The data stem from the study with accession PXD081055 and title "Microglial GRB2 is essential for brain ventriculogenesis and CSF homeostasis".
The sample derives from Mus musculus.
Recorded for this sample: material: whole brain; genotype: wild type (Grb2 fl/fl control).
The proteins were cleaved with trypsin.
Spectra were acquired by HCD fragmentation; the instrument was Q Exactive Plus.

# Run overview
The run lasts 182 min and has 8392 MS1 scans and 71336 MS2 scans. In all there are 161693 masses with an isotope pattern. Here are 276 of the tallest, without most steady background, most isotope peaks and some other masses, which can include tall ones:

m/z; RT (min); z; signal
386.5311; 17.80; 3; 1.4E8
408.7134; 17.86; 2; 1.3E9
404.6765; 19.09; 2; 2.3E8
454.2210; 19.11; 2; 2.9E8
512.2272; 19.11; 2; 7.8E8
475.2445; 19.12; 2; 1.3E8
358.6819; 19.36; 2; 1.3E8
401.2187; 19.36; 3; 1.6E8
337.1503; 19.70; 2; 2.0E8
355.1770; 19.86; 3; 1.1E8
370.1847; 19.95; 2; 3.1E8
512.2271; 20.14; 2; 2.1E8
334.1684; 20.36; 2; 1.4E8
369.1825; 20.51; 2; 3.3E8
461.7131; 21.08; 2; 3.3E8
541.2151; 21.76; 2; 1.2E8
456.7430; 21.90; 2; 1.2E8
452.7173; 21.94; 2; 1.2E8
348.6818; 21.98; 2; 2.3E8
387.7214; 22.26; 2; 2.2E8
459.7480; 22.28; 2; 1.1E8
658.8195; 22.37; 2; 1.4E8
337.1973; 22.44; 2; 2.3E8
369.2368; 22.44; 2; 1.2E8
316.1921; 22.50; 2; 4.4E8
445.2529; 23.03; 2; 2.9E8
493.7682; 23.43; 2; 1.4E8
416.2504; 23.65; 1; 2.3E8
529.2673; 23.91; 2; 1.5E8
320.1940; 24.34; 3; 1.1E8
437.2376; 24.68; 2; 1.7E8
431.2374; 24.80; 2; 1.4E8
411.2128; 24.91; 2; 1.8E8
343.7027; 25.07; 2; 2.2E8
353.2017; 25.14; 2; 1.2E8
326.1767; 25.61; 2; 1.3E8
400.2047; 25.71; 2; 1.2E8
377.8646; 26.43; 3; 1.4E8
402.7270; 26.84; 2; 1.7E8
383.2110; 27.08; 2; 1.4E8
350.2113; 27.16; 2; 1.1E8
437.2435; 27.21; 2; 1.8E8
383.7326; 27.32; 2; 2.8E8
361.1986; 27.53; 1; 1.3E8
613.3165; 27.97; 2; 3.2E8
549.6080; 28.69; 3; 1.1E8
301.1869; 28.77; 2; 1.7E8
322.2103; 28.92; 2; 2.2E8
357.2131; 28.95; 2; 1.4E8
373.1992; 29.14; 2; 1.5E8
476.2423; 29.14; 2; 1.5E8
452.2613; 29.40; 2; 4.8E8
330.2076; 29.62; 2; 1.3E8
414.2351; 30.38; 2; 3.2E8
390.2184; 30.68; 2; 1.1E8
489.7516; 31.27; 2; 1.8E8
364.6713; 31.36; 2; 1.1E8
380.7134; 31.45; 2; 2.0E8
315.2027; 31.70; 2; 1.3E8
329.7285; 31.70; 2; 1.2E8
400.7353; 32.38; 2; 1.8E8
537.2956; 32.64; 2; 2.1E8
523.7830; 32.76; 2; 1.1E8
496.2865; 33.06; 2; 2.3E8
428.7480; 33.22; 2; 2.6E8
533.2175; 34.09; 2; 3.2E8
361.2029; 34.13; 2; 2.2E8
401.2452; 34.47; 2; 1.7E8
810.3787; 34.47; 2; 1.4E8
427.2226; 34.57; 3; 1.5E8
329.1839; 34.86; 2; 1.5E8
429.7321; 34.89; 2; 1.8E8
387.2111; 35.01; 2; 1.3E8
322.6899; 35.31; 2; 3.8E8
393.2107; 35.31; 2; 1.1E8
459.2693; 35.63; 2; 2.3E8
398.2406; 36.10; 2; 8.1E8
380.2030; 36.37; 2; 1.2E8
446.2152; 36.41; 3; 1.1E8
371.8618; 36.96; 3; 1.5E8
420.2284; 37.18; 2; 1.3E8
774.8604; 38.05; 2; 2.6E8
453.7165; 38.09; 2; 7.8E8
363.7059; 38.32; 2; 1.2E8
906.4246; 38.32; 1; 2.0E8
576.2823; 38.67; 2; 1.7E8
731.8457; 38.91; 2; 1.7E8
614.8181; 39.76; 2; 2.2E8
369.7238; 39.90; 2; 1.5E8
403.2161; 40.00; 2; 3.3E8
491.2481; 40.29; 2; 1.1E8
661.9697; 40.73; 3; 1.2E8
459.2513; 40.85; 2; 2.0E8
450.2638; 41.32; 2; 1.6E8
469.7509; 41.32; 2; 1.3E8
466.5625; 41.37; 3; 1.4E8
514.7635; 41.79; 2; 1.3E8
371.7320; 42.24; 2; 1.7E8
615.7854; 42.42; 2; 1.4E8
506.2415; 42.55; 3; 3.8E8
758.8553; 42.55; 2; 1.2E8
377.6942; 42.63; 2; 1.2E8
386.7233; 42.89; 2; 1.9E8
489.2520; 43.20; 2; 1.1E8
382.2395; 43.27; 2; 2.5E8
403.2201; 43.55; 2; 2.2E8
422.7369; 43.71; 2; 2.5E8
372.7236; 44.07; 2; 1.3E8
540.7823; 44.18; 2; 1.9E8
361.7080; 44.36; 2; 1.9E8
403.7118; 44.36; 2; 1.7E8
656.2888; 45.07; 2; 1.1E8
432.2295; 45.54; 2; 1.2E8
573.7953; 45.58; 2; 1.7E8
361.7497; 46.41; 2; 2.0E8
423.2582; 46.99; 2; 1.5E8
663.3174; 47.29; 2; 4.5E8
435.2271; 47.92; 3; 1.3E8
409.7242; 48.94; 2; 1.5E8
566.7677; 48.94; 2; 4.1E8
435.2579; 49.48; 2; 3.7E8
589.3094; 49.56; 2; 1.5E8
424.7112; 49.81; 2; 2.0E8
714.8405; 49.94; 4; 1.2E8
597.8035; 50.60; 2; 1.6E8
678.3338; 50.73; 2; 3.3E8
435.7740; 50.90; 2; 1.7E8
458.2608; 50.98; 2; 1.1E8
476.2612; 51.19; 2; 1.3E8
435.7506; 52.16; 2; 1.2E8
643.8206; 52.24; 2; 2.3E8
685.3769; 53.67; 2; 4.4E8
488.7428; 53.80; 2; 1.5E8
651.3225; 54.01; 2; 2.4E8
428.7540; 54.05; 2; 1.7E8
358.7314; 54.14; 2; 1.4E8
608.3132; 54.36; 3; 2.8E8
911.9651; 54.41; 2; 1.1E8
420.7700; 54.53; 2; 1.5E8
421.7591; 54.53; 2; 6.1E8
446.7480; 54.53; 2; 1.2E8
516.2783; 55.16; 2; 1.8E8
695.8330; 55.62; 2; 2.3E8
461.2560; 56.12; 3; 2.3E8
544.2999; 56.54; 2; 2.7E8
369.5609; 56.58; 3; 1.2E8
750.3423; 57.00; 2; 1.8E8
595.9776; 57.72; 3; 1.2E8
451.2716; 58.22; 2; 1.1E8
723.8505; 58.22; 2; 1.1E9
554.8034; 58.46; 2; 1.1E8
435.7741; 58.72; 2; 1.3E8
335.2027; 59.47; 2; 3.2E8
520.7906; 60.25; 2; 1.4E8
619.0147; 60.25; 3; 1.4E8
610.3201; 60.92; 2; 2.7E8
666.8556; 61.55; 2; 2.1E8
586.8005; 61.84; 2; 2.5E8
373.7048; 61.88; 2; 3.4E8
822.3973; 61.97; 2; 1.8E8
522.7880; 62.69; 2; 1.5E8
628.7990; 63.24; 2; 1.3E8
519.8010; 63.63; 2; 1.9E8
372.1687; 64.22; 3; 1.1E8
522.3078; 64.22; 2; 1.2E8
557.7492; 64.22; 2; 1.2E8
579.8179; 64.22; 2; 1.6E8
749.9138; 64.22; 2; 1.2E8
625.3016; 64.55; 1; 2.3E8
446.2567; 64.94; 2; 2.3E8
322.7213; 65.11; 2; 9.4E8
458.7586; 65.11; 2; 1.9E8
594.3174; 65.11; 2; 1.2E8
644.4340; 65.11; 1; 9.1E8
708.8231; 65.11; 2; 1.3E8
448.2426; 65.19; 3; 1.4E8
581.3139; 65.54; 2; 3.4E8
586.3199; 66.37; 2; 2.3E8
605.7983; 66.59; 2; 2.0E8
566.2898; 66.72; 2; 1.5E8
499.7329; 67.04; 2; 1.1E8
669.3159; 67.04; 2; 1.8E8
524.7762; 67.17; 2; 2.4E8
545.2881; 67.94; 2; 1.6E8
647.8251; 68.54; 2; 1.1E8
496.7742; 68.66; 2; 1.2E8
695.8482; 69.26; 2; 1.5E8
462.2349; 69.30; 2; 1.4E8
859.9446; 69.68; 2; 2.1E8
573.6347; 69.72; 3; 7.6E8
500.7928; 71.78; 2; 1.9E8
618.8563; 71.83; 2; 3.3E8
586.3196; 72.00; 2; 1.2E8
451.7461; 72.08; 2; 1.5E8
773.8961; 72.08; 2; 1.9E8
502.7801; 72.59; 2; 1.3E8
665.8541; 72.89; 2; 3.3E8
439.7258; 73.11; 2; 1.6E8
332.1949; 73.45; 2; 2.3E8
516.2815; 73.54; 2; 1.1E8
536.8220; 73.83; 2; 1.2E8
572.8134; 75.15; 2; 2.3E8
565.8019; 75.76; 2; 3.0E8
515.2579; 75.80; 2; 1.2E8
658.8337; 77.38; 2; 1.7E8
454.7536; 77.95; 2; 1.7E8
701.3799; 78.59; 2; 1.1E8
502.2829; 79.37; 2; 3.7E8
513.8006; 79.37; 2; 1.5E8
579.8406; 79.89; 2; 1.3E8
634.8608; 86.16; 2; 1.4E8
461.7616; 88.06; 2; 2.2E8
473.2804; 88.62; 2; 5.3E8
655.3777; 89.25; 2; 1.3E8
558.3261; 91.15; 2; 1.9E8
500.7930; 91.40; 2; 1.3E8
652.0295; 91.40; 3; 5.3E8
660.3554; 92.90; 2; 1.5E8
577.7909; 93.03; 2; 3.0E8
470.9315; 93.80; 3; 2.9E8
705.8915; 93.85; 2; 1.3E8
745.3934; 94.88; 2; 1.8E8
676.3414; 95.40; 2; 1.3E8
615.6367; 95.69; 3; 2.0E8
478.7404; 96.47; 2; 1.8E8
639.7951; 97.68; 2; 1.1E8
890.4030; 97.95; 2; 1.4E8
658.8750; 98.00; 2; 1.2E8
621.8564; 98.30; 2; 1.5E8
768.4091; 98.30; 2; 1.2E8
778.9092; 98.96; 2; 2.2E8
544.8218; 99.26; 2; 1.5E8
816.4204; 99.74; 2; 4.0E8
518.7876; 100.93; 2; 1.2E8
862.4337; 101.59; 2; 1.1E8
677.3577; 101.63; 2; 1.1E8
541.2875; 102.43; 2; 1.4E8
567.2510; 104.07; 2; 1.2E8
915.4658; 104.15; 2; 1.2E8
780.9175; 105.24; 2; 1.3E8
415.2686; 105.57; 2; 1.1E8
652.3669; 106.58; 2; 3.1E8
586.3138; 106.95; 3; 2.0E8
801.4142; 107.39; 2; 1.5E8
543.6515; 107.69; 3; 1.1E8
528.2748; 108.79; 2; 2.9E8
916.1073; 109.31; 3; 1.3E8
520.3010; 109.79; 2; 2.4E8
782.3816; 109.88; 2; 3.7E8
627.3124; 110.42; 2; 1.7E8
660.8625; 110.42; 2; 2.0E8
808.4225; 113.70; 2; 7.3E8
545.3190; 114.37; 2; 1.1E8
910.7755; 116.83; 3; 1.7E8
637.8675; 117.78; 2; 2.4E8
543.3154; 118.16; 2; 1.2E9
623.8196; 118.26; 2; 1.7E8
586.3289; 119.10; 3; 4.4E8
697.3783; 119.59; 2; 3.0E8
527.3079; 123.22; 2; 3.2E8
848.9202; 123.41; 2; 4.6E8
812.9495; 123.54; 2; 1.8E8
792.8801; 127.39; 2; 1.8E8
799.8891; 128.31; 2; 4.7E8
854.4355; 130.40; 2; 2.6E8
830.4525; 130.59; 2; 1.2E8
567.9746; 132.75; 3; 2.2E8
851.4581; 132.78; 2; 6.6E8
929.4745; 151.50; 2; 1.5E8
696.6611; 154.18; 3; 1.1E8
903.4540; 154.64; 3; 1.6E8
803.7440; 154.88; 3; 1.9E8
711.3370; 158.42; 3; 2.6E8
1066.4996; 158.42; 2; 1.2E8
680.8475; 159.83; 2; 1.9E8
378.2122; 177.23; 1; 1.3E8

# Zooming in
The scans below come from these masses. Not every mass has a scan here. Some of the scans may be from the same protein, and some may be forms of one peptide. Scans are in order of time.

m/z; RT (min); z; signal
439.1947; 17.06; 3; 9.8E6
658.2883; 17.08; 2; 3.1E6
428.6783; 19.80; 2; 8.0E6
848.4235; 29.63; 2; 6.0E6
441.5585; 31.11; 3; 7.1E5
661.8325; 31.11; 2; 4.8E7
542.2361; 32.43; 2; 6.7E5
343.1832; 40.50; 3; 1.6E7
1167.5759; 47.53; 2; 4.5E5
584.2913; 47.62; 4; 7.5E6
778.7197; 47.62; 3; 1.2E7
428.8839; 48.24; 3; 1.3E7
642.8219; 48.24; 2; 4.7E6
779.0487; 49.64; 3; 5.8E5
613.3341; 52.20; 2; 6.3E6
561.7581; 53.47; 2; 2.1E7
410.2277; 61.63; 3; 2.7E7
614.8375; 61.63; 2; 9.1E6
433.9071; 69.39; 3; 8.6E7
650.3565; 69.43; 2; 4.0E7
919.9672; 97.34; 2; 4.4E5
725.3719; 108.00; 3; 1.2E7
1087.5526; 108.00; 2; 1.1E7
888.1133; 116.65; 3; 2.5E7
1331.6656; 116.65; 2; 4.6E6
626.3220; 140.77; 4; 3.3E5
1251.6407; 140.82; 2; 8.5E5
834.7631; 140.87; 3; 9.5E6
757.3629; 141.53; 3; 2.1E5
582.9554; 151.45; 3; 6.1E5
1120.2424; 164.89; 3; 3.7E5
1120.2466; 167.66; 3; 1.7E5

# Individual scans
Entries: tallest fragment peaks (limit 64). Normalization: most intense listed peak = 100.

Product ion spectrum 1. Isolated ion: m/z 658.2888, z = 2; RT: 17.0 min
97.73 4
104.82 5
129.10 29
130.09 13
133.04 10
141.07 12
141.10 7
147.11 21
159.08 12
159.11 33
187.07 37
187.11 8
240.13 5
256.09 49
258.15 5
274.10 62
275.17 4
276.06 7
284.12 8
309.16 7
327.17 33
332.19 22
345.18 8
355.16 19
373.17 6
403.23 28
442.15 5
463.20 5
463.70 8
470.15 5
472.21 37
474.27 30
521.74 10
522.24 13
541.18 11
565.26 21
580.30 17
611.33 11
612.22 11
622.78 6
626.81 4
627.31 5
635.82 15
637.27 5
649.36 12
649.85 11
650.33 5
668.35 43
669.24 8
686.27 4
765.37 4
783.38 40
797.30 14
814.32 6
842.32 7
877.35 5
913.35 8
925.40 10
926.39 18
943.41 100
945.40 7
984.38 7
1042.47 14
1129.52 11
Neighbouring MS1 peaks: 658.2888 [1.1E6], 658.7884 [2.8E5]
Identified fragments:
129.10 y1-H2O
130.09 y1-NH3
133.04 C(cam) immonium
147.11 y1
159.08 a2
159.11 int. SV-CO
187.07 b2
187.11 int. SV
256.09 b3-H2O
258.15 y2-NH3
274.10 b3
275.17 y2
276.06 int. C(cam)D
332.19 y3
345.18 a4
355.16 b4-H2O
373.17 b4
403.23 y4
463.20 y9-H2O++
463.70 y9-NH3++
470.15 int. C(cam)DGH
472.21 y9++
474.27 y5
521.74 y10++
522.24 y10++ iso1
565.26 y11++
611.33 y6
622.78 y12++
668.35 y7
765.37 y8-H2O
783.38 y8
814.32 a8
842.32 b8
913.35 b9
925.40 y9-H2O
926.39 y9-NH3
943.41 y9
984.38 b10
1042.47 y10
1129.52 y11
Candidates:
- ADSVC(cam)DGHAAGQK: confident, 99%

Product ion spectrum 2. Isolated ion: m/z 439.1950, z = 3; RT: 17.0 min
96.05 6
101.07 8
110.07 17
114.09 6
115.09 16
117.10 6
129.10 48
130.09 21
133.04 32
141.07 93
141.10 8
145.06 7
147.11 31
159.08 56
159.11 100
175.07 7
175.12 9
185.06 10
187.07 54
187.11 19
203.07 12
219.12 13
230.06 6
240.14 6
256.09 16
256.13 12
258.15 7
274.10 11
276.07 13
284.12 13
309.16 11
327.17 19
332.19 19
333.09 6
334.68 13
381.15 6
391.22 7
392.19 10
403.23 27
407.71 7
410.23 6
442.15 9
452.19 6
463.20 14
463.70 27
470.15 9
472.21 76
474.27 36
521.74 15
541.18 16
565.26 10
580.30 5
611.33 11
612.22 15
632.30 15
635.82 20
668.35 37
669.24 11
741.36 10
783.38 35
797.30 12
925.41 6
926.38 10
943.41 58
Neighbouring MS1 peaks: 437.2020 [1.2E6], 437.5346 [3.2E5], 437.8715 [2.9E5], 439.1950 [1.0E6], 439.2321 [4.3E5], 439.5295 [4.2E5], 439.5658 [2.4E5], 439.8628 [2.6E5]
Same neutral mass as scan 1, in a different charge state and at about the same time. Recurring here: that scan's y5, y6, y7, y8, y9, y9++, y10++ and y11++.
Identified fragments:
101.07 Q immonium
110.07 H immonium
129.10 y1-H2O
130.09 y1-NH3
133.04 C(cam) immonium
147.11 y1
159.08 a2
159.11 int. SV-CO
175.07 int. DS-CO
185.06 int. DS-H2O
187.07 b2
187.11 int. SV
203.07 int. DS
256.09 b3-H2O
258.15 y2-NH3
274.10 b3
276.07 int. C(cam)D
332.19 y3
333.09 int. C(cam)DG
334.68 y7++
381.15 int. DGHA
392.19 y8++
403.23 y4
463.20 y9-H2O++
463.70 y9-NH3++
470.15 int. C(cam)DGH
472.21 y9++
474.27 y5
521.74 y10++
565.26 y11++
611.33 y6
668.35 y7
783.38 y8
926.38 y9-NH3
943.41 y9
Candidates:
- ADSVC(cam)DGHAAGQK: confident, 99%

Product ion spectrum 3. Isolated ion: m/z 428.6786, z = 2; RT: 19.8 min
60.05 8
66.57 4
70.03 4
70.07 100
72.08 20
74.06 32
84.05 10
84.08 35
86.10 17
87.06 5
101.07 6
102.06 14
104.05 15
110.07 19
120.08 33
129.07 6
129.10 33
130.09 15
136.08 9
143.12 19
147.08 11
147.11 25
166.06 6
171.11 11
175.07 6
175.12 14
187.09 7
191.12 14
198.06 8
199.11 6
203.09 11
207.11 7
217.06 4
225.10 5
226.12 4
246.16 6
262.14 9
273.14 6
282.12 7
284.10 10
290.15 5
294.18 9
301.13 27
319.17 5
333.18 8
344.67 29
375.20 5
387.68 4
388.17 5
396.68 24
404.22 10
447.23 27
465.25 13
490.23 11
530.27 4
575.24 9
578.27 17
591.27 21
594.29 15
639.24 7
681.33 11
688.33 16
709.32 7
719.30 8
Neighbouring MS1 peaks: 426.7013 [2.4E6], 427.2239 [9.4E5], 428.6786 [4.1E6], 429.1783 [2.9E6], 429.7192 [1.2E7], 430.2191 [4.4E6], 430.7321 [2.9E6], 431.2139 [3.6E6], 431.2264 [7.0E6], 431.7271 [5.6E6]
Identified fragments:
84.05 E-H2O immonium
84.08 K-NH3 immonium
87.06 N immonium
102.06 E immonium
104.05 M immonium
120.08 F immonium
129.10 y1-H2O
130.09 y1-NH3
147.11 y1
294.18 y2
396.68 precursor-CH4SO++
447.23 y4-H2O
465.25 y4
594.29 y5
709.32 y6
Candidates:
- M(ox)DEGNFK: confident, 99%

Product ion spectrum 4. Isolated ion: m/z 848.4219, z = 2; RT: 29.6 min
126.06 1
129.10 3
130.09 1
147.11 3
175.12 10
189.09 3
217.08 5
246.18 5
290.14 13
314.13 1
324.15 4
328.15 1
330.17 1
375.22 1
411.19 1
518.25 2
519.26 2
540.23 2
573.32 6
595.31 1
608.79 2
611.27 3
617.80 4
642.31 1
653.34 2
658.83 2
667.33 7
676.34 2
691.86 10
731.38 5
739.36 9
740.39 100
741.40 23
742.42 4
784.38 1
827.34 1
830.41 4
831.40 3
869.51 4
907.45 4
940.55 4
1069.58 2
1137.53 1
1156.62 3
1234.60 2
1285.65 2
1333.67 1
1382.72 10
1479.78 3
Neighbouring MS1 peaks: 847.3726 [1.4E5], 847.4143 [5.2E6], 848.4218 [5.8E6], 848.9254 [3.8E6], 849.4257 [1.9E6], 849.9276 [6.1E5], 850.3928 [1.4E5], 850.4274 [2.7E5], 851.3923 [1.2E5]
Identified fragments:
129.10 y1-H2O
130.09 y1-NH3
147.11 y1
189.09 a2
217.08 b2
246.18 y2
314.13 b3
324.15 int. EPP
328.15 int. PTE
330.17 int. TEV
375.22 y3
411.19 b4
540.23 b5
573.32 y5
595.31 int. PAPTEV
611.27 int. PPESEA
642.31 int. PESEAK
691.86 y13++
731.38 y14-H2O++
740.39 y14++
827.34 b8
869.51 y8
940.55 y9
1069.58 y10
1156.62 y11
1285.65 y12
1382.72 y13
1479.78 y14
Candidates:
- SEPPESEAKPAPTEVK: confident, 99%

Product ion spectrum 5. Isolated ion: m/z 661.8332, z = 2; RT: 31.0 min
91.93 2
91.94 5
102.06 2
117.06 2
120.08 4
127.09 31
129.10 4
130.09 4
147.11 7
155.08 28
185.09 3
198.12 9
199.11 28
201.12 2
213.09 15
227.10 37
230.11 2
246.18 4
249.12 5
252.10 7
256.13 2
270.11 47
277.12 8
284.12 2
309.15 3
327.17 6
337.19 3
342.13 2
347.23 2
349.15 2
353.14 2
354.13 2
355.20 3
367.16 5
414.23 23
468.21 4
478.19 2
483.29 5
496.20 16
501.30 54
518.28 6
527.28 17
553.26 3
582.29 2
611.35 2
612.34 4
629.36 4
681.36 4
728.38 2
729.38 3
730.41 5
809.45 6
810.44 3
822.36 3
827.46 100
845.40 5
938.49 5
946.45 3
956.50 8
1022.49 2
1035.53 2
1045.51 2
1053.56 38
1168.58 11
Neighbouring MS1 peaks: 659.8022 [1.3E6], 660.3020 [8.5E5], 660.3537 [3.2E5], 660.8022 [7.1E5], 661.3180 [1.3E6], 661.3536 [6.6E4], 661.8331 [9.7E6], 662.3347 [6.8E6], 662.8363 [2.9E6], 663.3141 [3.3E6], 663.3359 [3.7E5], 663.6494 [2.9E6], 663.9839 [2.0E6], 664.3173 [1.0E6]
Identified fragments:
102.06 E immonium
127.09 a2
129.10 y1-H2O
130.09 y1-NH3
147.11 y1
155.08 b2
185.09 int. PD-CO
199.11 int. PT
201.12 int. TV
213.09 int. PD
227.10 int. PE
230.11 int. TQ
246.18 y2
252.10 b3-H2O
256.13 int. PGT
270.11 b3
309.15 int. PTQ-H2O
327.17 int. PTQ
342.13 int. DPE
347.23 y3
349.15 b4-H2O
355.20 int. PGTV
367.16 b4
414.23 y8++
468.21 a5
478.19 b5-H2O
483.29 y5-H2O
496.20 b5
501.30 y5
518.28 y10-H2O++
527.28 y10++
553.26 int. PEPTQ
582.29 int. PTQPGT
611.35 y6-H2O
612.34 y6-NH3
629.36 y6
730.41 y7
809.45 y8-H2O
822.36 b8
827.46 y8
938.49 y9-H2O
956.50 y9
1053.56 y10
1168.58 y11
Candidates:
- GPDPEPTQPGTVK: confident, 99%

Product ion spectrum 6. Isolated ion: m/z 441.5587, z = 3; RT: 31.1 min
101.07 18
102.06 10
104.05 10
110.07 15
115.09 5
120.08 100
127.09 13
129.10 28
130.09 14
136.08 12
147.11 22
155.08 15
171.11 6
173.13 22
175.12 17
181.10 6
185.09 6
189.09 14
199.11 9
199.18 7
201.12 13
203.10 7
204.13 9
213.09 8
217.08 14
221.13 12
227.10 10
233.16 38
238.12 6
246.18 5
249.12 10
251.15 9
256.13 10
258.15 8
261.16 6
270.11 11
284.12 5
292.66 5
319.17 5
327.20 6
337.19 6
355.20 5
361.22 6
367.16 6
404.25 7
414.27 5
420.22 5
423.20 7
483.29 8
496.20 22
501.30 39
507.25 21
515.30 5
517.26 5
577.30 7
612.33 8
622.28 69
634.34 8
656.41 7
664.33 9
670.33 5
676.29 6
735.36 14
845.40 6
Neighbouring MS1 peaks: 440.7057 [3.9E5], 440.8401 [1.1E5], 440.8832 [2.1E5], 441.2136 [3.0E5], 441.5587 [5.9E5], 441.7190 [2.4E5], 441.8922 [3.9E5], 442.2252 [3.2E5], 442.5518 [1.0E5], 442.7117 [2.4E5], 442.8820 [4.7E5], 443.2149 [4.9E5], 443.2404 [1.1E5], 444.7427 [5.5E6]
The same neutral mass as scan 5, in a different charge state and at about the same time. Shared peaks include that scan's b2, b3, b4, b5, y1, y2 and y5.
Identified fragments:
101.07 Q immonium
102.06 E immonium
127.09 a2
129.10 y1-H2O
130.09 y1-NH3
147.11 y1
155.08 b2
238.12 int. PGT-H2O
246.18 y2
251.15 y5++
256.13 int. PGT
258.15 int. GTV
270.11 b3
355.20 int. PGTV
367.16 b4
404.25 y4
483.29 y5-H2O
496.20 b5
501.30 y5
612.33 y6-NH3
676.29 b7-H2O
Candidates:
- GPDPEPTQPGTVK: confident, 99%

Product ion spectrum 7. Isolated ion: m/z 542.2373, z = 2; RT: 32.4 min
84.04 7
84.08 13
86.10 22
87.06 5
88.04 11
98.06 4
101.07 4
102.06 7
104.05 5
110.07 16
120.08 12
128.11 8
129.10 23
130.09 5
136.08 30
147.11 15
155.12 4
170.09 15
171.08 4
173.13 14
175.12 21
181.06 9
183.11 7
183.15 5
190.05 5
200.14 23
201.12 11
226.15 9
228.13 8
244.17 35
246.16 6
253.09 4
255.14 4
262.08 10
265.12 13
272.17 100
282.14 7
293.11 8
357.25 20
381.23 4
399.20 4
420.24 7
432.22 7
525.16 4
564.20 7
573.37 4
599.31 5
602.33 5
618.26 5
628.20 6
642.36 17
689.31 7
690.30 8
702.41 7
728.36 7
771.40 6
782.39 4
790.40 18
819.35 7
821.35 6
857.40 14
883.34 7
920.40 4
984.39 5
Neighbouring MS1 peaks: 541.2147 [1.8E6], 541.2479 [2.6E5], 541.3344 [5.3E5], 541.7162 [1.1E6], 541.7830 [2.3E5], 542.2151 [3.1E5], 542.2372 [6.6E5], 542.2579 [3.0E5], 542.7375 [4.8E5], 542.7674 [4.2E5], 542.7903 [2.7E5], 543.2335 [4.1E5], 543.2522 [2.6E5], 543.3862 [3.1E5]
Identified fragments:
84.08 K-NH3 immonium
88.04 D immonium
104.05 M immonium
120.08 F immonium
129.10 y1-H2O
130.09 y1-NH3
147.11 y1
173.13 a2
183.11 b2-H2O
201.12 b2
226.15 y2-H2O
244.17 y2
819.35 y7-CH4SO
883.34 y7
984.39 y8
Candidates:
- VTDFM(ox)DDPK: confident, 99%

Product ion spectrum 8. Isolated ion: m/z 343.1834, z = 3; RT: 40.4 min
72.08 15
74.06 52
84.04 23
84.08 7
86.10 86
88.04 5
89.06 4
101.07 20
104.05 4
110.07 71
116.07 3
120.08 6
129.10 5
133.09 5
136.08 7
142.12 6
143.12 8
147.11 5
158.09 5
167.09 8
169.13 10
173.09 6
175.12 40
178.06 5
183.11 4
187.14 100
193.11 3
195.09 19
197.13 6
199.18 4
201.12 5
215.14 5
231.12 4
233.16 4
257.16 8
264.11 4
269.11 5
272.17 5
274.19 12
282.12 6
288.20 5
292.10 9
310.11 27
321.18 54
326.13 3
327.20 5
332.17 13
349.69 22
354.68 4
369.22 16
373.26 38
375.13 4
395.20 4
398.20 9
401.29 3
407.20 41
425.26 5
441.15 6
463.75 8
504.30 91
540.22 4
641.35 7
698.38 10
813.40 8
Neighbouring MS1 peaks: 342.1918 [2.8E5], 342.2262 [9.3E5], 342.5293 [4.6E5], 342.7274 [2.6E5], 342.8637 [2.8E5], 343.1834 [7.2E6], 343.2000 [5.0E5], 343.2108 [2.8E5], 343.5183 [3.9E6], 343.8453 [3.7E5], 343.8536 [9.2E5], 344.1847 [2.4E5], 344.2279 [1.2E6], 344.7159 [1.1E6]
Identified fragments:
72.08 V immonium
74.06 a1
86.10 L/I immonium
88.04 D immonium
104.05 M immonium
110.07 H immonium
158.09 y1-NH3
167.09 int. GH-CO
175.12 y1
187.14 a2
195.09 int. GH
197.13 b2-H2O
215.14 b2
231.12 int. MV
257.16 y2-NH3
269.11 int. HM
274.19 y2
310.11 int. DGH
321.18 y5++
326.13 int. GHM
349.69 y6++
373.26 y3
398.20 y7-H2O++
407.20 y7++
441.15 int. DGHM
463.75 y8++
504.30 y4
641.35 y5
698.38 y6
813.40 y7
Candidates:
- TLDGHMVVR: confident, 99%

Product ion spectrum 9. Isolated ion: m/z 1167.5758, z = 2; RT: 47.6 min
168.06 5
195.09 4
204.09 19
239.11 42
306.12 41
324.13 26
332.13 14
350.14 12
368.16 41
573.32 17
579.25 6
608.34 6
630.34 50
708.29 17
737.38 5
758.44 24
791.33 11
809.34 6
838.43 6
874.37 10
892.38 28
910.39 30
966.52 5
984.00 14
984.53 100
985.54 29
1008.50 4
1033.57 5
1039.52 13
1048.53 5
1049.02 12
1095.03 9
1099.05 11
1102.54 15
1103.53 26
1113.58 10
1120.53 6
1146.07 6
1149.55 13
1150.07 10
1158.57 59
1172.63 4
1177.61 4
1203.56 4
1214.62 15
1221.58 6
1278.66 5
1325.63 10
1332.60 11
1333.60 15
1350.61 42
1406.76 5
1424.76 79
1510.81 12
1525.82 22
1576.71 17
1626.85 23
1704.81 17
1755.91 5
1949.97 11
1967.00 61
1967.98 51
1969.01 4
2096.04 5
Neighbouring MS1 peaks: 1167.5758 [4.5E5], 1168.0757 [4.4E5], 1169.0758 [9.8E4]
Identified fragments:
239.11 b2
350.14 b3-H2O
368.16 b3
573.32 y5
579.25 b5
608.34 int. PEKGPV
630.34 y6
708.29 b6
758.44 y7
791.33 b7-H2O
809.34 b7
892.38 b8-H2O
910.39 b8
966.52 y9-H2O
984.00 y18++
984.53 y9
1039.52 y19-H2O++
1048.53 y19++
1049.02 y19++ iso1
1099.05 y20++
1113.58 y10
1120.53 b10
1158.57 precursor-H2O++
1203.56 b11-H2O
1214.62 y11
1221.58 b11
1332.60 b12-H2O
1333.60 b12-NH3
1350.61 b12
1406.76 y13-H2O
1424.76 y13
1525.82 y14
1576.71 b14
1626.85 y15
1704.81 b15
1755.91 y16
1949.97 y18-NH3
1967.00 y18
2096.04 y19
Candidates:
- HTEPNETTPLTEPEKGPVETK: confident, 99%

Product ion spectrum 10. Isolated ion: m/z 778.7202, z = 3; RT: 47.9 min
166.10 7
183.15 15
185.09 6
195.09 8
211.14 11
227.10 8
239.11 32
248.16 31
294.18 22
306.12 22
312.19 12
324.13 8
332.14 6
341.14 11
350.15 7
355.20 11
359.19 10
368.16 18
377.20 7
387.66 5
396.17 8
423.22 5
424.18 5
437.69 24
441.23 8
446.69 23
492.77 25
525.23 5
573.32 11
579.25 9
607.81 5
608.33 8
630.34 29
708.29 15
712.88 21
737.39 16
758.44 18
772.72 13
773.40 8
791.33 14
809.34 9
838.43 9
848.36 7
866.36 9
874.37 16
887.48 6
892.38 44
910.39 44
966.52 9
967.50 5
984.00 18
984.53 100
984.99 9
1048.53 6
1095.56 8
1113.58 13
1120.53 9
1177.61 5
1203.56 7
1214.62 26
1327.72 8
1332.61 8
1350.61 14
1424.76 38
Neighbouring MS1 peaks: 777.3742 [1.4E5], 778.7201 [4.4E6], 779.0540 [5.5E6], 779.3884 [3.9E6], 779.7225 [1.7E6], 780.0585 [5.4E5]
Same neutral mass as scan 9, at another charge and at about the same time. The peaks in common include that scan's y5, y6, y7, y9, y10, y11, y13 and y18++.
Identified fragments:
183.15 int. PL-CO
211.14 int. PL
227.10 int. EP
239.11 b2
248.16 y2
294.18 int. TPL-H2O
312.19 int. TPL
341.14 int. EPN
350.15 b3-H2O
355.20 int. PEK
359.19 y3-H2O
368.16 b3
377.20 y3
396.17 b7-H2O++
441.23 int. PLTE
446.69 b8-H2O++
492.77 y9++
573.32 y5
579.25 b5
607.81 y11++
630.34 y6
708.29 b6
712.88 y13++
758.44 y7
772.72 precursor-H2O+++
791.33 b7-H2O
809.34 b7
887.48 y8
892.38 b8-H2O
910.39 b8
966.52 y9-H2O
967.50 y9-NH3
984.00 y18++
984.53 y9
1095.56 y10-H2O
1113.58 y10
1120.53 b10
1203.56 b11-H2O
1214.62 y11
1327.72 y12
1332.61 b12-H2O
1350.61 b12
1424.76 y13
Candidates:
- HTEPNETTPLTEPEKGPVETK: confident, 99%

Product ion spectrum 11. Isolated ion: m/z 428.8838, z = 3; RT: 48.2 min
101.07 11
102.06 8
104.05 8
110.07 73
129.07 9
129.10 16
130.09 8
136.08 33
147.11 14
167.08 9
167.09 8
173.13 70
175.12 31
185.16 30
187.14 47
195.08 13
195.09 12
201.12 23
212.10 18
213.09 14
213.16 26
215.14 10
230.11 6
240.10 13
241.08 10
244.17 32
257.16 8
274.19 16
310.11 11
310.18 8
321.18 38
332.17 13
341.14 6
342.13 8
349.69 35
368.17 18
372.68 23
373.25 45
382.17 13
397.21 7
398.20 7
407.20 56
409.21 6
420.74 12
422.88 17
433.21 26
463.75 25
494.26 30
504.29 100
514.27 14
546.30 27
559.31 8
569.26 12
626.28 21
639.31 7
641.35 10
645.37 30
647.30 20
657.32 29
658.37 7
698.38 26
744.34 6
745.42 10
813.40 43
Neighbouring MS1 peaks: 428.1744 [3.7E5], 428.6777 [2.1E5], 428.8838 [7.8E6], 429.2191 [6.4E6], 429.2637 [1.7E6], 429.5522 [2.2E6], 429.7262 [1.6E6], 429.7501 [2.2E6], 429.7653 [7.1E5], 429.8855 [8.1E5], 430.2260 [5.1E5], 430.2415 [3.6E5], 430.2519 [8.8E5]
Compared with scan 8, this peptide measures about 257.10 Da heavier. Recurring here: scan 8's y4, y5, y5++, y6, y6++, y7, y7++ and y8++.
Identified fragments:
101.07 a1
102.06 E immonium
104.05 M immonium
110.07 H immonium
167.09 int. GH-CO
175.12 y1
187.14 int. TL-CO
195.09 int. GH
215.14 int. TL
230.11 a2
240.10 b2-H2O
241.08 b2-NH3
257.16 y2-NH3
274.19 y2
310.11 int. DGH
321.18 y5++
341.14 b3-H2O
342.13 b3-NH3
349.69 y6++
368.17 int. HMV
373.25 y3
382.17 b7-H2O++
398.20 y7-H2O++
407.20 y7++
422.88 precursor-H2O+++
463.75 y8++
504.29 y4
514.27 y9++
569.26 b5-H2O
626.28 b6-H2O
641.35 y5
698.38 y6
813.40 y7
Candidates:
- QETLDGHMVVR: confident, 99%

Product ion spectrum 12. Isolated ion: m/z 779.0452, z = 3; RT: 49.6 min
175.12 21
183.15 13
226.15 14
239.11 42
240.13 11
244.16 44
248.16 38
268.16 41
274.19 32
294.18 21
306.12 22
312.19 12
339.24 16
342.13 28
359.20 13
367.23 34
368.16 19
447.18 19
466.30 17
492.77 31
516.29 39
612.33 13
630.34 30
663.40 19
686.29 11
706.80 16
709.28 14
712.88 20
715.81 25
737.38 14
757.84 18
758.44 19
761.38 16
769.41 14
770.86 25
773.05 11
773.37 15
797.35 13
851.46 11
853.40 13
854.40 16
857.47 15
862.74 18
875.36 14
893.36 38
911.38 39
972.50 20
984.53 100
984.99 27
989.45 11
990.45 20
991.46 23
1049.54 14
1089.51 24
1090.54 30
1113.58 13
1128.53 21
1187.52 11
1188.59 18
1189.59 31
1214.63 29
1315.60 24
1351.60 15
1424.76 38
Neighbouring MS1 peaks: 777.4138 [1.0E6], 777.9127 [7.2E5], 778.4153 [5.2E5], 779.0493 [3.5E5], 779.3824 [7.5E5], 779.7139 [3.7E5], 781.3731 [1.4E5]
Against scan 10, the neutral mass is about 0.97 Da heavier. Shared peaks include that scan's y6, y7, y9, y9++, y10, y11, y13 and y13++. Moved by the same mass: that scan's b6 to 709.28, b8 to 911.38, b12 to 1351.60.
Identified fragments:
239.11 b2
248.16 y2
294.18 int. TPL-H2O
312.19 int. TPL
342.13 int. EPN(deam)
359.20 y3-H2O
368.16 b3
447.18 b8-H2O++
492.77 y9++
612.33 y6-H2O
630.34 y6
709.28 b6
712.88 y13++
758.44 y7
773.05 precursor-H2O+++
773.37 precursor-NH3+++
853.40 b15++
893.36 b8-H2O
911.38 b8
984.53 y9
1090.54 y20-H2O++
1113.58 y10
1214.63 y11
1351.60 b12
1424.76 y13
Candidates:
- HTEPN(deam)ETTPLTEPEKGPVETK: probable, 90%

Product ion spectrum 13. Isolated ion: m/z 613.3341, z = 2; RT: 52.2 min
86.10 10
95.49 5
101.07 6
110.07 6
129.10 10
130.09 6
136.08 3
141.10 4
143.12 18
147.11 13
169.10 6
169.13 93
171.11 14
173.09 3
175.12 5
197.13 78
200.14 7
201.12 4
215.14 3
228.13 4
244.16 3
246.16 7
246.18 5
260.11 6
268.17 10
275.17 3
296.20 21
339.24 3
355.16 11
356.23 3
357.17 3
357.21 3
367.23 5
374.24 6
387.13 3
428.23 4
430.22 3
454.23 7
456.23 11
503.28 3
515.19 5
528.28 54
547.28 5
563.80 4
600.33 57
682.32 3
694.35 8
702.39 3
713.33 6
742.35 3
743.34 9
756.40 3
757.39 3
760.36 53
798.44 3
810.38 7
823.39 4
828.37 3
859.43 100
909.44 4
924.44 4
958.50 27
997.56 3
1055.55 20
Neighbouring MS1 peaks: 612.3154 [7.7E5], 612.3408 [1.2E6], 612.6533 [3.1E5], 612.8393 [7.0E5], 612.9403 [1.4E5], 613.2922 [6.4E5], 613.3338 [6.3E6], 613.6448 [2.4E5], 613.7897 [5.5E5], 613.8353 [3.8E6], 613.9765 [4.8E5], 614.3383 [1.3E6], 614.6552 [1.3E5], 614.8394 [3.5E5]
Identified fragments:
101.07 Q immonium
129.10 y1-H2O
130.09 y1-NH3
141.10 int. AP-CO
143.12 a2
147.11 y1
169.10 int. AP
169.13 int. PV-CO
171.11 b2
197.13 int. PV
200.14 int. QV-CO
228.13 int. QV
246.18 y2
260.11 int. VC(cam)
268.17 b3
296.20 int. PVV
339.24 a4
355.16 int. PEQ
356.23 y3-H2O
367.23 b4
374.24 y3
387.13 int. C(cam)PE
430.22 y7++
454.23 int. PEQV
456.23 int. PVVC(cam)
503.28 y4
515.19 int. C(cam)PEQ
528.28 y9++
563.80 y10++
600.33 y5
682.32 int. PVVC(cam)PE
742.35 y6-H2O
743.34 y6-NH3
760.36 y6
859.43 y7
958.50 y8
1055.55 y9
Candidates:
- VAPVVC(cam)PEQVK: confident, 99%

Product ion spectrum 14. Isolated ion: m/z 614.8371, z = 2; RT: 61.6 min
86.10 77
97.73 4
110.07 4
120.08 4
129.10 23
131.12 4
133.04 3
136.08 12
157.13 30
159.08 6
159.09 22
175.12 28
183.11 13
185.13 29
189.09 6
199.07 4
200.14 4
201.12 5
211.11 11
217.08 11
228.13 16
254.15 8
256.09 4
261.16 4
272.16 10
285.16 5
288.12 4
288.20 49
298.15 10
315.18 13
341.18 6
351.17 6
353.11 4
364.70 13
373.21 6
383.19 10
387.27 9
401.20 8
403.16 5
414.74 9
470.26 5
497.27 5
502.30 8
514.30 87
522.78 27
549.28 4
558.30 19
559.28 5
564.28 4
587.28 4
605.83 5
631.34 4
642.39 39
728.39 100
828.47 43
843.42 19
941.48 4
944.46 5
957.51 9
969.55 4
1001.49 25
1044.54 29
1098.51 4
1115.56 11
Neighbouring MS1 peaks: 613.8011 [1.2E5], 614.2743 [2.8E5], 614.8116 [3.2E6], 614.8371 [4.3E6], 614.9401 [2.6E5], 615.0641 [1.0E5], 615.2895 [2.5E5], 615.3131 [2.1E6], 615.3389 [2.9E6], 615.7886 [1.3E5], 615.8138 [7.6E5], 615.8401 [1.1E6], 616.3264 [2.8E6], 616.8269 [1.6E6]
Identified fragments:
86.10 L/I immonium
157.13 a2
159.08 int. AS
159.09 W immonium
175.12 y1
185.13 b2
189.09 int. SE-CO
199.07 int. SE-H2O
217.08 int. SE
254.15 b3-H2O
272.16 b3
288.12 int. ASE
288.20 y2
315.18 int. WK
383.19 b4-H2O
401.20 b4
403.16 int. SEW
414.74 y6++
470.26 y7-H2O++
497.27 y4-NH3
514.30 y4
522.78 y8++
549.28 y9-H2O++
558.30 y9++
559.28 a5
587.28 b5
605.83 precursor-H2O++
642.39 y5
828.47 y6
957.51 y7
1044.54 y8
Candidates:
- LASEWKPEIR: confident, 99%

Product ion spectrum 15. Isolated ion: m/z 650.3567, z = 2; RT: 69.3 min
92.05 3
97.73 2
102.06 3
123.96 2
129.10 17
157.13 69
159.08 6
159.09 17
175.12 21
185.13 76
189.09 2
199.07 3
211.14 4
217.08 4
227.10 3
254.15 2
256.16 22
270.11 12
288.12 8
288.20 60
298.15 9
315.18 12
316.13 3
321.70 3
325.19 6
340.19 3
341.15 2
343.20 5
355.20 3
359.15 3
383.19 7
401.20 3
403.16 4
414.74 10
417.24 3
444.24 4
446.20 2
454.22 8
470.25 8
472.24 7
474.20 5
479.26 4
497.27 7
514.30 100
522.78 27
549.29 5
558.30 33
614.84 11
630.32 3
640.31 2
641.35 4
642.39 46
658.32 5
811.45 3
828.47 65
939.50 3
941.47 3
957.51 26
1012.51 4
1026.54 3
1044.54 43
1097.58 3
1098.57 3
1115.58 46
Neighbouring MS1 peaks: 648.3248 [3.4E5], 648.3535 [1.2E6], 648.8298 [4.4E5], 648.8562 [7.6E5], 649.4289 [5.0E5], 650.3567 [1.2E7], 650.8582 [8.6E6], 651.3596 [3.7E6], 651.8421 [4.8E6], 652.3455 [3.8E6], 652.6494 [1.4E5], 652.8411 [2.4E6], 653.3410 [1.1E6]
Compared with scan 14, the neutral mass is about 71.04 Da heavier. Recurring here: that scan's y4, y5, y6, y6++, y7, y8, y8++ and y9++. Shifted by that mass: scan 14's b2 to 256.16 (b3 here), b3 to 343.20 (b4 here), b4 to 472.24 (b5 here), b5 to 658.32 (b6 here).
Identified fragments:
102.06 E immonium
157.13 a2
159.08 int. AS
159.09 W immonium
175.12 y1
185.13 b2
189.09 int. SE-CO
199.07 int. SE-H2O
217.08 int. SE
227.10 int. PE
256.16 b3
270.11 int. ASE-H2O
288.12 int. ASE
288.20 y2
315.18 int. WK
316.13 int. EW
321.70 y5++
325.19 b4-H2O
340.19 int. PEI
343.20 b4
355.20 int. KPE
401.20 int. LASE
403.16 int. SEW
414.74 y6++
417.24 y3
444.24 a5
454.22 b5-H2O
470.25 y7-H2O++
472.24 b5
474.20 int. ASEW
479.26 y7++
497.27 y4-NH3
514.30 y4
522.78 y8++
549.29 y9-H2O++
558.30 y9++
614.84 y10++
630.32 a6
640.31 b6-H2O
641.35 precursor-H2O++
642.39 y5
658.32 b6
811.45 y6-NH3
828.47 y6
939.50 y7-H2O
957.51 y7
1012.51 b9
1026.54 y8-H2O
1044.54 y8
1115.58 y9
Candidates:
- ALASEWKPEIR: confident, 99%

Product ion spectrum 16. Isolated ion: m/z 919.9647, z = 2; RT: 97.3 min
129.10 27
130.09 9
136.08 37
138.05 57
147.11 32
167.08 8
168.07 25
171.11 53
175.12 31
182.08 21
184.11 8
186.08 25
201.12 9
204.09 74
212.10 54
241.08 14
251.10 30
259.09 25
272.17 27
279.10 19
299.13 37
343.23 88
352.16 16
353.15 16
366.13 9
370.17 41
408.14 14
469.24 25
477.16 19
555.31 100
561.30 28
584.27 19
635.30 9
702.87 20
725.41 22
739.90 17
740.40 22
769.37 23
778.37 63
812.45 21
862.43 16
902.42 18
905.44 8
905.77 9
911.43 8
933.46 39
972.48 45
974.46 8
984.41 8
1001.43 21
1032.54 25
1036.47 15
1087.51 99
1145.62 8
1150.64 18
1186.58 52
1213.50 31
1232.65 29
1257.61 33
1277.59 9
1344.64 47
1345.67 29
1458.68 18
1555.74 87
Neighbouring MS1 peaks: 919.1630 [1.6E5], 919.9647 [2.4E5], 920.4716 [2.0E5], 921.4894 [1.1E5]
Identified fragments:
129.10 y1-H2O
130.09 y1-NH3
147.11 y1
171.11 b2
184.11 int. PN-CO
212.10 int. PN
299.13 int. PNS
343.23 y3
370.17 int. PNSA
469.24 int. PNSAV
555.31 y5
584.27 int. PNSAVD
725.41 y7
769.37 y15-H2O++
778.37 y15++
812.45 y8
972.48 y9
1087.51 y10
1186.58 y11
1257.61 y12
1344.64 y13
1458.68 y14
1555.74 y15
Candidates:
- VAIPNSAVDC(cam)SGLPDPVK: probable, 90%

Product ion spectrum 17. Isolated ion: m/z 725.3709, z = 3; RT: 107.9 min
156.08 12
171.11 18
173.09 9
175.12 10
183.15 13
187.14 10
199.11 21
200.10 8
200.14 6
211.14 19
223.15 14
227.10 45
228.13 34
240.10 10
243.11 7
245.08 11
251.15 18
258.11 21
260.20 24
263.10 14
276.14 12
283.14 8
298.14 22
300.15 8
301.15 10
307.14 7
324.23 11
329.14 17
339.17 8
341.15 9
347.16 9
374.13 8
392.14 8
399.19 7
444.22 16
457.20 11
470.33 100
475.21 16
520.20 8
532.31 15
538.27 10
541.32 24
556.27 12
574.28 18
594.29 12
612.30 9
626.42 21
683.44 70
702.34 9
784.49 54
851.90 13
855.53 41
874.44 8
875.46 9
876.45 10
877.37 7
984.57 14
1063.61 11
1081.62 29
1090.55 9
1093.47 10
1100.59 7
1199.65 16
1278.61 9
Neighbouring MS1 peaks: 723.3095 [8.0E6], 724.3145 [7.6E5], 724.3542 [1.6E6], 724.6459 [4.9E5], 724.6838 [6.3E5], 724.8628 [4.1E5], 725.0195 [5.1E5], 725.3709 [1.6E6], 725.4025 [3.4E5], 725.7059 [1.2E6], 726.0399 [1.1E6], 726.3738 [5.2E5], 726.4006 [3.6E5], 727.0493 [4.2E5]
Identified fragments:
173.09 int. TA
183.15 int. PI-CO
187.14 y3++
199.11 int. EP-CO
200.10 int. AQ
200.14 int. QV-CO
211.14 int. PI
227.10 int. EP
228.13 int. QV
245.08 int. DE
258.11 b3-H2O
260.20 y2
263.10 int. FD
283.14 int. TAQ-H2O
298.14 int. PEA
301.15 int. TAQ
324.23 int. PIL
329.14 b4-H2O
347.16 b4
374.13 int. FDE-H2O
392.14 int. FDE
399.19 int. PEAT
457.20 b5-H2O
470.33 y4
475.21 b5
532.31 y11-H2O++
541.32 y11++
556.27 b6-H2O
574.28 b6
626.42 y6
683.44 y7
702.34 b7
784.49 y8
855.53 y9
984.57 y10
1063.61 y11-H2O
1081.62 y11
1093.47 b10
Candidates:
- SSTAQVQFDEPEATGGVPILK: confident, 99%

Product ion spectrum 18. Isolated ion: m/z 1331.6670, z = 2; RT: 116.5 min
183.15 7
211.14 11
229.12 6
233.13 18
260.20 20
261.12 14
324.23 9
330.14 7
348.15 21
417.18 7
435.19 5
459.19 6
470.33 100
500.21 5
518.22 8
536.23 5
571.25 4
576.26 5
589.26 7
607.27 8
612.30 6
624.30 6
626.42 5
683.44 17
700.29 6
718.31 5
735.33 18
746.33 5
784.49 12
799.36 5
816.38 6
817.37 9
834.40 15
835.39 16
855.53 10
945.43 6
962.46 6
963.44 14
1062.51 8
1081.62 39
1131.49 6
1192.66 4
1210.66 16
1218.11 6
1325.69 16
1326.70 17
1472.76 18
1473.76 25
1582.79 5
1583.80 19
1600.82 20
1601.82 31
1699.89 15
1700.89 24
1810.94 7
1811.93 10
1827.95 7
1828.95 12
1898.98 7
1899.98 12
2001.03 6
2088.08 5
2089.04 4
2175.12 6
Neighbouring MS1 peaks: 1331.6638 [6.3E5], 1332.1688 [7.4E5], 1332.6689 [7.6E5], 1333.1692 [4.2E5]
Relative to scan 17, the neutral mass is about 488.23 Da heavier. Recurring here: that scan's y2, y4, y6, y7, y8, y9 and y11. Moved by the same mass: that scan's b4 to 835.39 (b8 here), b5 to 963.44 (b9 here), b6 to 1062.51 (b10 here).
Identified fragments:
183.15 int. PI-CO
211.14 int. PI
229.12 b2
233.13 int. PY-CO
260.20 y2
261.12 int. PY
324.23 int. PIL
330.14 int. PYS-H2O
348.15 int. PYS
435.19 int. PYSS
470.33 y4
536.23 int. PYSST
576.26 b5
607.27 int. PYSSTA
626.42 y6
683.44 y7
746.33 b7-H2O
784.49 y8
817.37 b8-H2O
835.39 b8
855.53 y9
945.43 b9-H2O
963.44 b9
1062.51 b10
1081.62 y11
1192.66 y12-H2O
1210.66 y12
1325.69 y13
1326.70 y13 iso1
1472.76 y14
1473.76 y14 iso1
1583.80 y15-NH3
1600.82 y15
1601.82 y15 iso1
1699.89 y16
1700.89 y16 iso1
1827.95 y17
1828.95 y17 iso1
1898.98 y18
1899.98 y18 iso1
Candidates:
- VEPYSSTAQVQFDEPEATGGVPILK: confident, 99%

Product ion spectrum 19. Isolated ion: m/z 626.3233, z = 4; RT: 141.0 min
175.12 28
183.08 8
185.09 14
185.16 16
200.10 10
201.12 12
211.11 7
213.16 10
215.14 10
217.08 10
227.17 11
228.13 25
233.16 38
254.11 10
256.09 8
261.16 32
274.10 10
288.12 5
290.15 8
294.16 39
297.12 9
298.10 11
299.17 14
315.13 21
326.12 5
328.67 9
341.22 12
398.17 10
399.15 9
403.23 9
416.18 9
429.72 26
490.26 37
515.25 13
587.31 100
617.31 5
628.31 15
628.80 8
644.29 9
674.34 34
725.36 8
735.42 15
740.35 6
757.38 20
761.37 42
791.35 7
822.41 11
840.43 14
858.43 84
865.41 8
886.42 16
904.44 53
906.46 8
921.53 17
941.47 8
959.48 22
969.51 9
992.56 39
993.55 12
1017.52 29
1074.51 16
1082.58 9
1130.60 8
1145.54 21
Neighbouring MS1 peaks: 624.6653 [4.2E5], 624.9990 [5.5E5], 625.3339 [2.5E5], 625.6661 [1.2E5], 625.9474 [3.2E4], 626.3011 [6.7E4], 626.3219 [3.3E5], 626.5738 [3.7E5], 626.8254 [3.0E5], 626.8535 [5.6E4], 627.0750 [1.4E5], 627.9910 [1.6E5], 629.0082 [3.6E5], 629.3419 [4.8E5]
Identified fragments:
175.12 y1
185.09 int. PS
185.16 int. LV-CO
200.10 int. QA
201.12 int. SL
213.16 int. LV
217.08 int. ES
227.17 int. IL
228.13 int. VQ
233.16 int. FI-CO
261.16 int. FI
288.12 int. ADT
290.15 y2
294.16 y5++
297.12 int. GQE-H2O
299.17 b3
315.13 int. GQE
328.67 y6-H2O++
341.22 int. LVQ
403.23 y3
416.18 int. QADT
429.72 y8++
490.26 y4
515.25 b5
587.31 y5
674.34 y6
740.35 b7-NH3
757.38 b7
761.37 y7
840.43 y8-H2O
858.43 y8
886.42 b8-H2O
904.44 b8
941.47 y9-H2O
959.48 y9
1017.52 b9
1074.51 y10
1130.60 b10
1145.54 y11
Candidates:
- IGQESLEFILVQADTPSSPSIDR: confident, 99%

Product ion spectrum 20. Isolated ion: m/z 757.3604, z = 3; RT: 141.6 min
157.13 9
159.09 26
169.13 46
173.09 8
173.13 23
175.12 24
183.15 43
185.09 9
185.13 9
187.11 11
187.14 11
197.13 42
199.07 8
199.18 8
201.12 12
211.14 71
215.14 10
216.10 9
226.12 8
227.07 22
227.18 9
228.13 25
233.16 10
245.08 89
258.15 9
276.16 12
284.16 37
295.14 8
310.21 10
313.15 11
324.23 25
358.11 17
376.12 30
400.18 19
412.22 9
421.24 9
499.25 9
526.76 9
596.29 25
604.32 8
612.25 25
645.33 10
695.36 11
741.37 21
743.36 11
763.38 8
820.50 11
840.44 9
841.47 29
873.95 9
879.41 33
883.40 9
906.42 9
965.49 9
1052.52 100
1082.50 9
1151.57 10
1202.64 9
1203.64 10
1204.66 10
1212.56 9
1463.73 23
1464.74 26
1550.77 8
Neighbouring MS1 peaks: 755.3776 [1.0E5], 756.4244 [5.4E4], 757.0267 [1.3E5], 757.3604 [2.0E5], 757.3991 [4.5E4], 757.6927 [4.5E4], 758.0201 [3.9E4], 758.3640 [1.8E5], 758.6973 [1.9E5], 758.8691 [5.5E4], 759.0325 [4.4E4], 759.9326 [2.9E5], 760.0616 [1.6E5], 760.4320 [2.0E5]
Identified fragments:
227.07 b2-H2O
245.08 b2
284.16 int. PVS
295.14 int. PSQ-H2O
313.15 int. PSQ
358.11 b3-H2O
376.12 b3
400.18 int. SPSQ
412.22 int. PSQV
526.76 y8++
604.32 y4
741.37 y5
840.44 y6
873.95 y15++
1052.52 y8
1463.73 y12
1464.74 y12 iso1
1550.77 y13
Candidates:
- EDMFPVSPSQVPDVHFFYK picked at isotope +1: confident, 99%

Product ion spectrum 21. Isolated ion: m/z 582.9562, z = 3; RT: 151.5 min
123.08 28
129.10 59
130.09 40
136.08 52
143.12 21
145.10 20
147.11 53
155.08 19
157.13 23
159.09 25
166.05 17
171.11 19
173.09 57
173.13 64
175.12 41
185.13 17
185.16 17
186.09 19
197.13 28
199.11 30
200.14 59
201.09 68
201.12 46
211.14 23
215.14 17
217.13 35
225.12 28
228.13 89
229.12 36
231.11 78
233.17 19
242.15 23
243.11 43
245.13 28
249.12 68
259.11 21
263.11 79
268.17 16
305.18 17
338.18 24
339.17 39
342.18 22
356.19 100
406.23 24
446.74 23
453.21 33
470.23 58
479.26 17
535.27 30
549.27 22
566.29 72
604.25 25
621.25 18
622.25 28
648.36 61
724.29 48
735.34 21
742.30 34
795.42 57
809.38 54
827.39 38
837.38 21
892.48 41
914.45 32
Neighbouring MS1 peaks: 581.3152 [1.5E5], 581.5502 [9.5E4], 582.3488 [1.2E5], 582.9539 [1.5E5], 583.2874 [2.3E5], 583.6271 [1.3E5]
Identified fragments:
129.10 y1-H2O
130.09 y1-NH3
147.11 y1
200.14 y2-H2O
201.12 y2-NH3
249.12 a2
259.11 b2-H2O
268.17 int. GIP
305.18 y3
406.23 y4
446.74 y8++
535.27 y5
648.36 y6
724.29 b7-H2O
742.30 b7
795.42 y7
837.38 b8-H2O
892.48 y8
Candidates:
- EFADSLGIPFLETSAK with a sodium ion in place of a proton (+21.982 Da); the site is not settled: probable, 90%

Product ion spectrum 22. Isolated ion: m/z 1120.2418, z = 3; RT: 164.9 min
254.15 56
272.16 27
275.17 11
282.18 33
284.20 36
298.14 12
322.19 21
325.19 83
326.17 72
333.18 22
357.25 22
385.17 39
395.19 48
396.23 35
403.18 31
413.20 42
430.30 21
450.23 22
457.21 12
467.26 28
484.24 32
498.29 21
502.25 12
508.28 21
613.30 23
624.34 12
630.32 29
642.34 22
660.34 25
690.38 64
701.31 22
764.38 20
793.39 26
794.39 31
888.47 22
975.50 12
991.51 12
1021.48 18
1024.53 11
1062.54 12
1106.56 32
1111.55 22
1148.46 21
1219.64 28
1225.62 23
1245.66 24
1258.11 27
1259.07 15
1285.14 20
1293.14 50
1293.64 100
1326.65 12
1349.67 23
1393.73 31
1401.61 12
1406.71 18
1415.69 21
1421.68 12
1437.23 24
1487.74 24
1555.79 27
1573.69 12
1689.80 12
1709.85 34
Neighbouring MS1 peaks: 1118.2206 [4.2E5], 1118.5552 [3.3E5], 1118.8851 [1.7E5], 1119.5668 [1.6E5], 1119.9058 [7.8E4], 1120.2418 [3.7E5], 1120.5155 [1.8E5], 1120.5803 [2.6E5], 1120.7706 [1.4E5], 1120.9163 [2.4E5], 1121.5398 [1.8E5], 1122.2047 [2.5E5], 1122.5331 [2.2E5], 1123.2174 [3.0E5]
Identified fragments:
254.15 b3-H2O
272.16 b3
275.17 y2
284.20 int. ILG
413.20 int. SIPD
457.21 int. IPDM
642.34 b7-H2O
888.47 y8
975.50 y9
1062.54 b20-H2O++
1285.14 y23-NH3++
1293.64 y23++
1393.73 y25++
1437.23 y26++
1487.74 y27++
1709.85 y15
Candidates:
- LTGLTSSIPDMILGHLFSQ(deam)EELSGNSELIQK: likely, 80%

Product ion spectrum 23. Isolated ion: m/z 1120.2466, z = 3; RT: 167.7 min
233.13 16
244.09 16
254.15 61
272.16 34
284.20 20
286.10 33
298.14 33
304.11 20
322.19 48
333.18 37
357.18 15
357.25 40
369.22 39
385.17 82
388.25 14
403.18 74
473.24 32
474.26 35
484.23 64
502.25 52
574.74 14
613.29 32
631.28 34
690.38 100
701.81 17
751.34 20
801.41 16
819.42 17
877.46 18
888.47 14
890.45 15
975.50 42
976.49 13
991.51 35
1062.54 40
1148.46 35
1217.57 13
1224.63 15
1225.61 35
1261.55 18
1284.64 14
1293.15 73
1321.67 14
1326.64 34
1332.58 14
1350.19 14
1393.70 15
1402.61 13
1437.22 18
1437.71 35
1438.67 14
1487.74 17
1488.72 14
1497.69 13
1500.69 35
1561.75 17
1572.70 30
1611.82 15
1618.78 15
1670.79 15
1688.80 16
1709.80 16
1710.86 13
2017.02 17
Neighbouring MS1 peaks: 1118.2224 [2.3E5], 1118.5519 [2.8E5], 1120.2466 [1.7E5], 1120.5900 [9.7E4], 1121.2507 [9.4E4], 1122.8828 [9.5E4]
Identified fragments:
254.15 b3-H2O
272.16 b3
388.25 y3
888.47 y8
975.50 y9
1062.54 b20-H2O++
1284.64 y23-H2O++
1321.67 b25++
1350.19 y24++
1393.70 y25++
1437.22 y26++
1487.74 y27++
1709.80 y15
2017.02 y18
Candidates:
- LTGLTSSIPDMILGHLFSQ(deam)EELSGNSELIQK: unlikely, 30%
- LTGLTSSIPDMILGHLFSQEELSGNSELIQK picked at isotope +1: unlikely, 25%
- LTGLTSSIPDMILGHLFSQEELSGN(deam)SELIQK: unlikely, 5%

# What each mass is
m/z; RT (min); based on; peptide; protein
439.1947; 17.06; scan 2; ADSVC(cam)DGHAAGQK; Bcas1
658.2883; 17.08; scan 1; ADSVC(cam)DGHAAGQK; Bcas1
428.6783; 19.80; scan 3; M(ox)DEGNFK; Ncam1
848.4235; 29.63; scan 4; SEPPESEAKPAPTEVK; Ncam1
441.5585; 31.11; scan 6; GPDPEPTQPGTVK; Ncam1
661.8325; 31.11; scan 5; GPDPEPTQPGTVK; Ncam1
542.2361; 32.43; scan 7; VTDFM(ox)DDPK; Impact
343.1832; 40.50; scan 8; TLDGHMVVR; Ncam1
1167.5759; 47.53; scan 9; HTEPNETTPLTEPEKGPVETK; a variant or close relative of Ncam1
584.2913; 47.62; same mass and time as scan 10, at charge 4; HTEPNETTPLTEPEKGPVETK; a variant or close relative of Ncam1
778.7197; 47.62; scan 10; HTEPNETTPLTEPEKGPVETK; a variant or close relative of Ncam1
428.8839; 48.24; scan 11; QETLDGHMVVR; a variant or close relative of Ncam1
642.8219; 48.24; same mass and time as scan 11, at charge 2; QETLDGHMVVR; a variant or close relative of Ncam1
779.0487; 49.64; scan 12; HTEPN(deam)ETTPLTEPEKGPVETK; a variant or close relative of Ncam1
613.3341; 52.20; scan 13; VAPVVC(cam)PEQVK; Impact
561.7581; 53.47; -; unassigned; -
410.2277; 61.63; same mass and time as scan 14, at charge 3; LASEWKPEIR; Ncam1
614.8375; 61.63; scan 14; LASEWKPEIR; Ncam1
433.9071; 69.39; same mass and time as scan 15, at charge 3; ALASEWKPEIR; Ncam1
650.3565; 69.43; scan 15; ALASEWKPEIR; Ncam1
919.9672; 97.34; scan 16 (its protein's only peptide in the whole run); VAIPNSAVDC(cam)SGLPDPVK; Elapor2 (rests on one peptide)
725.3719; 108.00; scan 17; SSTAQVQFDEPEATGGVPILK; Ncam1
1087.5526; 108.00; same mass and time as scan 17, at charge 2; SSTAQVQFDEPEATGGVPILK; Ncam1
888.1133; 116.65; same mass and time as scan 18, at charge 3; VEPYSSTAQVQFDEPEATGGVPILK; Ncam1
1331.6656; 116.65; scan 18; VEPYSSTAQVQFDEPEATGGVPILK; Ncam1
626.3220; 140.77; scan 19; IGQESLEFILVQADTPSSPSIDR; Ncam1
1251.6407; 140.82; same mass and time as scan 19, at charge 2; IGQESLEFILVQADTPSSPSIDR; Ncam1
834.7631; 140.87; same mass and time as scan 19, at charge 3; IGQESLEFILVQADTPSSPSIDR; Ncam1
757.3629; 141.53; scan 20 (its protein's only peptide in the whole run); EDMFPVSPSQVPDVHFFYK picked at isotope +1; Elapor2 (rests on one peptide)
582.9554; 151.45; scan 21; EFADSLGIPFLETSAK, carrying a sodium ion in place of a proton (+21.982 Da) at an undetermined site; Rab1a
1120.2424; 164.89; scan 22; LTGLTSSIPDMILGHLFSQ(deam)EELSGNSELIQK (uncertain); Ndrg2, if the peptide is right
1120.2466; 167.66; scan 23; LTGLTSSIPDMILGHLFSQ(deam)EELSGNSELIQK (only a guess); Ndrg2, if the peptide is right

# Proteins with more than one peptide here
- Scans 3, 4, 5, 6, 8, 9, 10, 11, 12, 14, 15, 17, 18 and 19: 11 peptides of Neural cell adhesion molecule 1 (Ncam1, P13595) or of its close relatives.
- Scans 7 and 13: 2 peptides of Protein IMPACT (Impact, O55091). These scans cover residues 41-49 and 189-199 of its 318 residues.
- Scans 16 and 20: 2 peptides of Endosome/lysosome-associated apoptosis and autophagy regulator family member 2 (Elapor2, Q3UZV7). These scans cover residues 81-98 and 800-818 of its 1028 residues.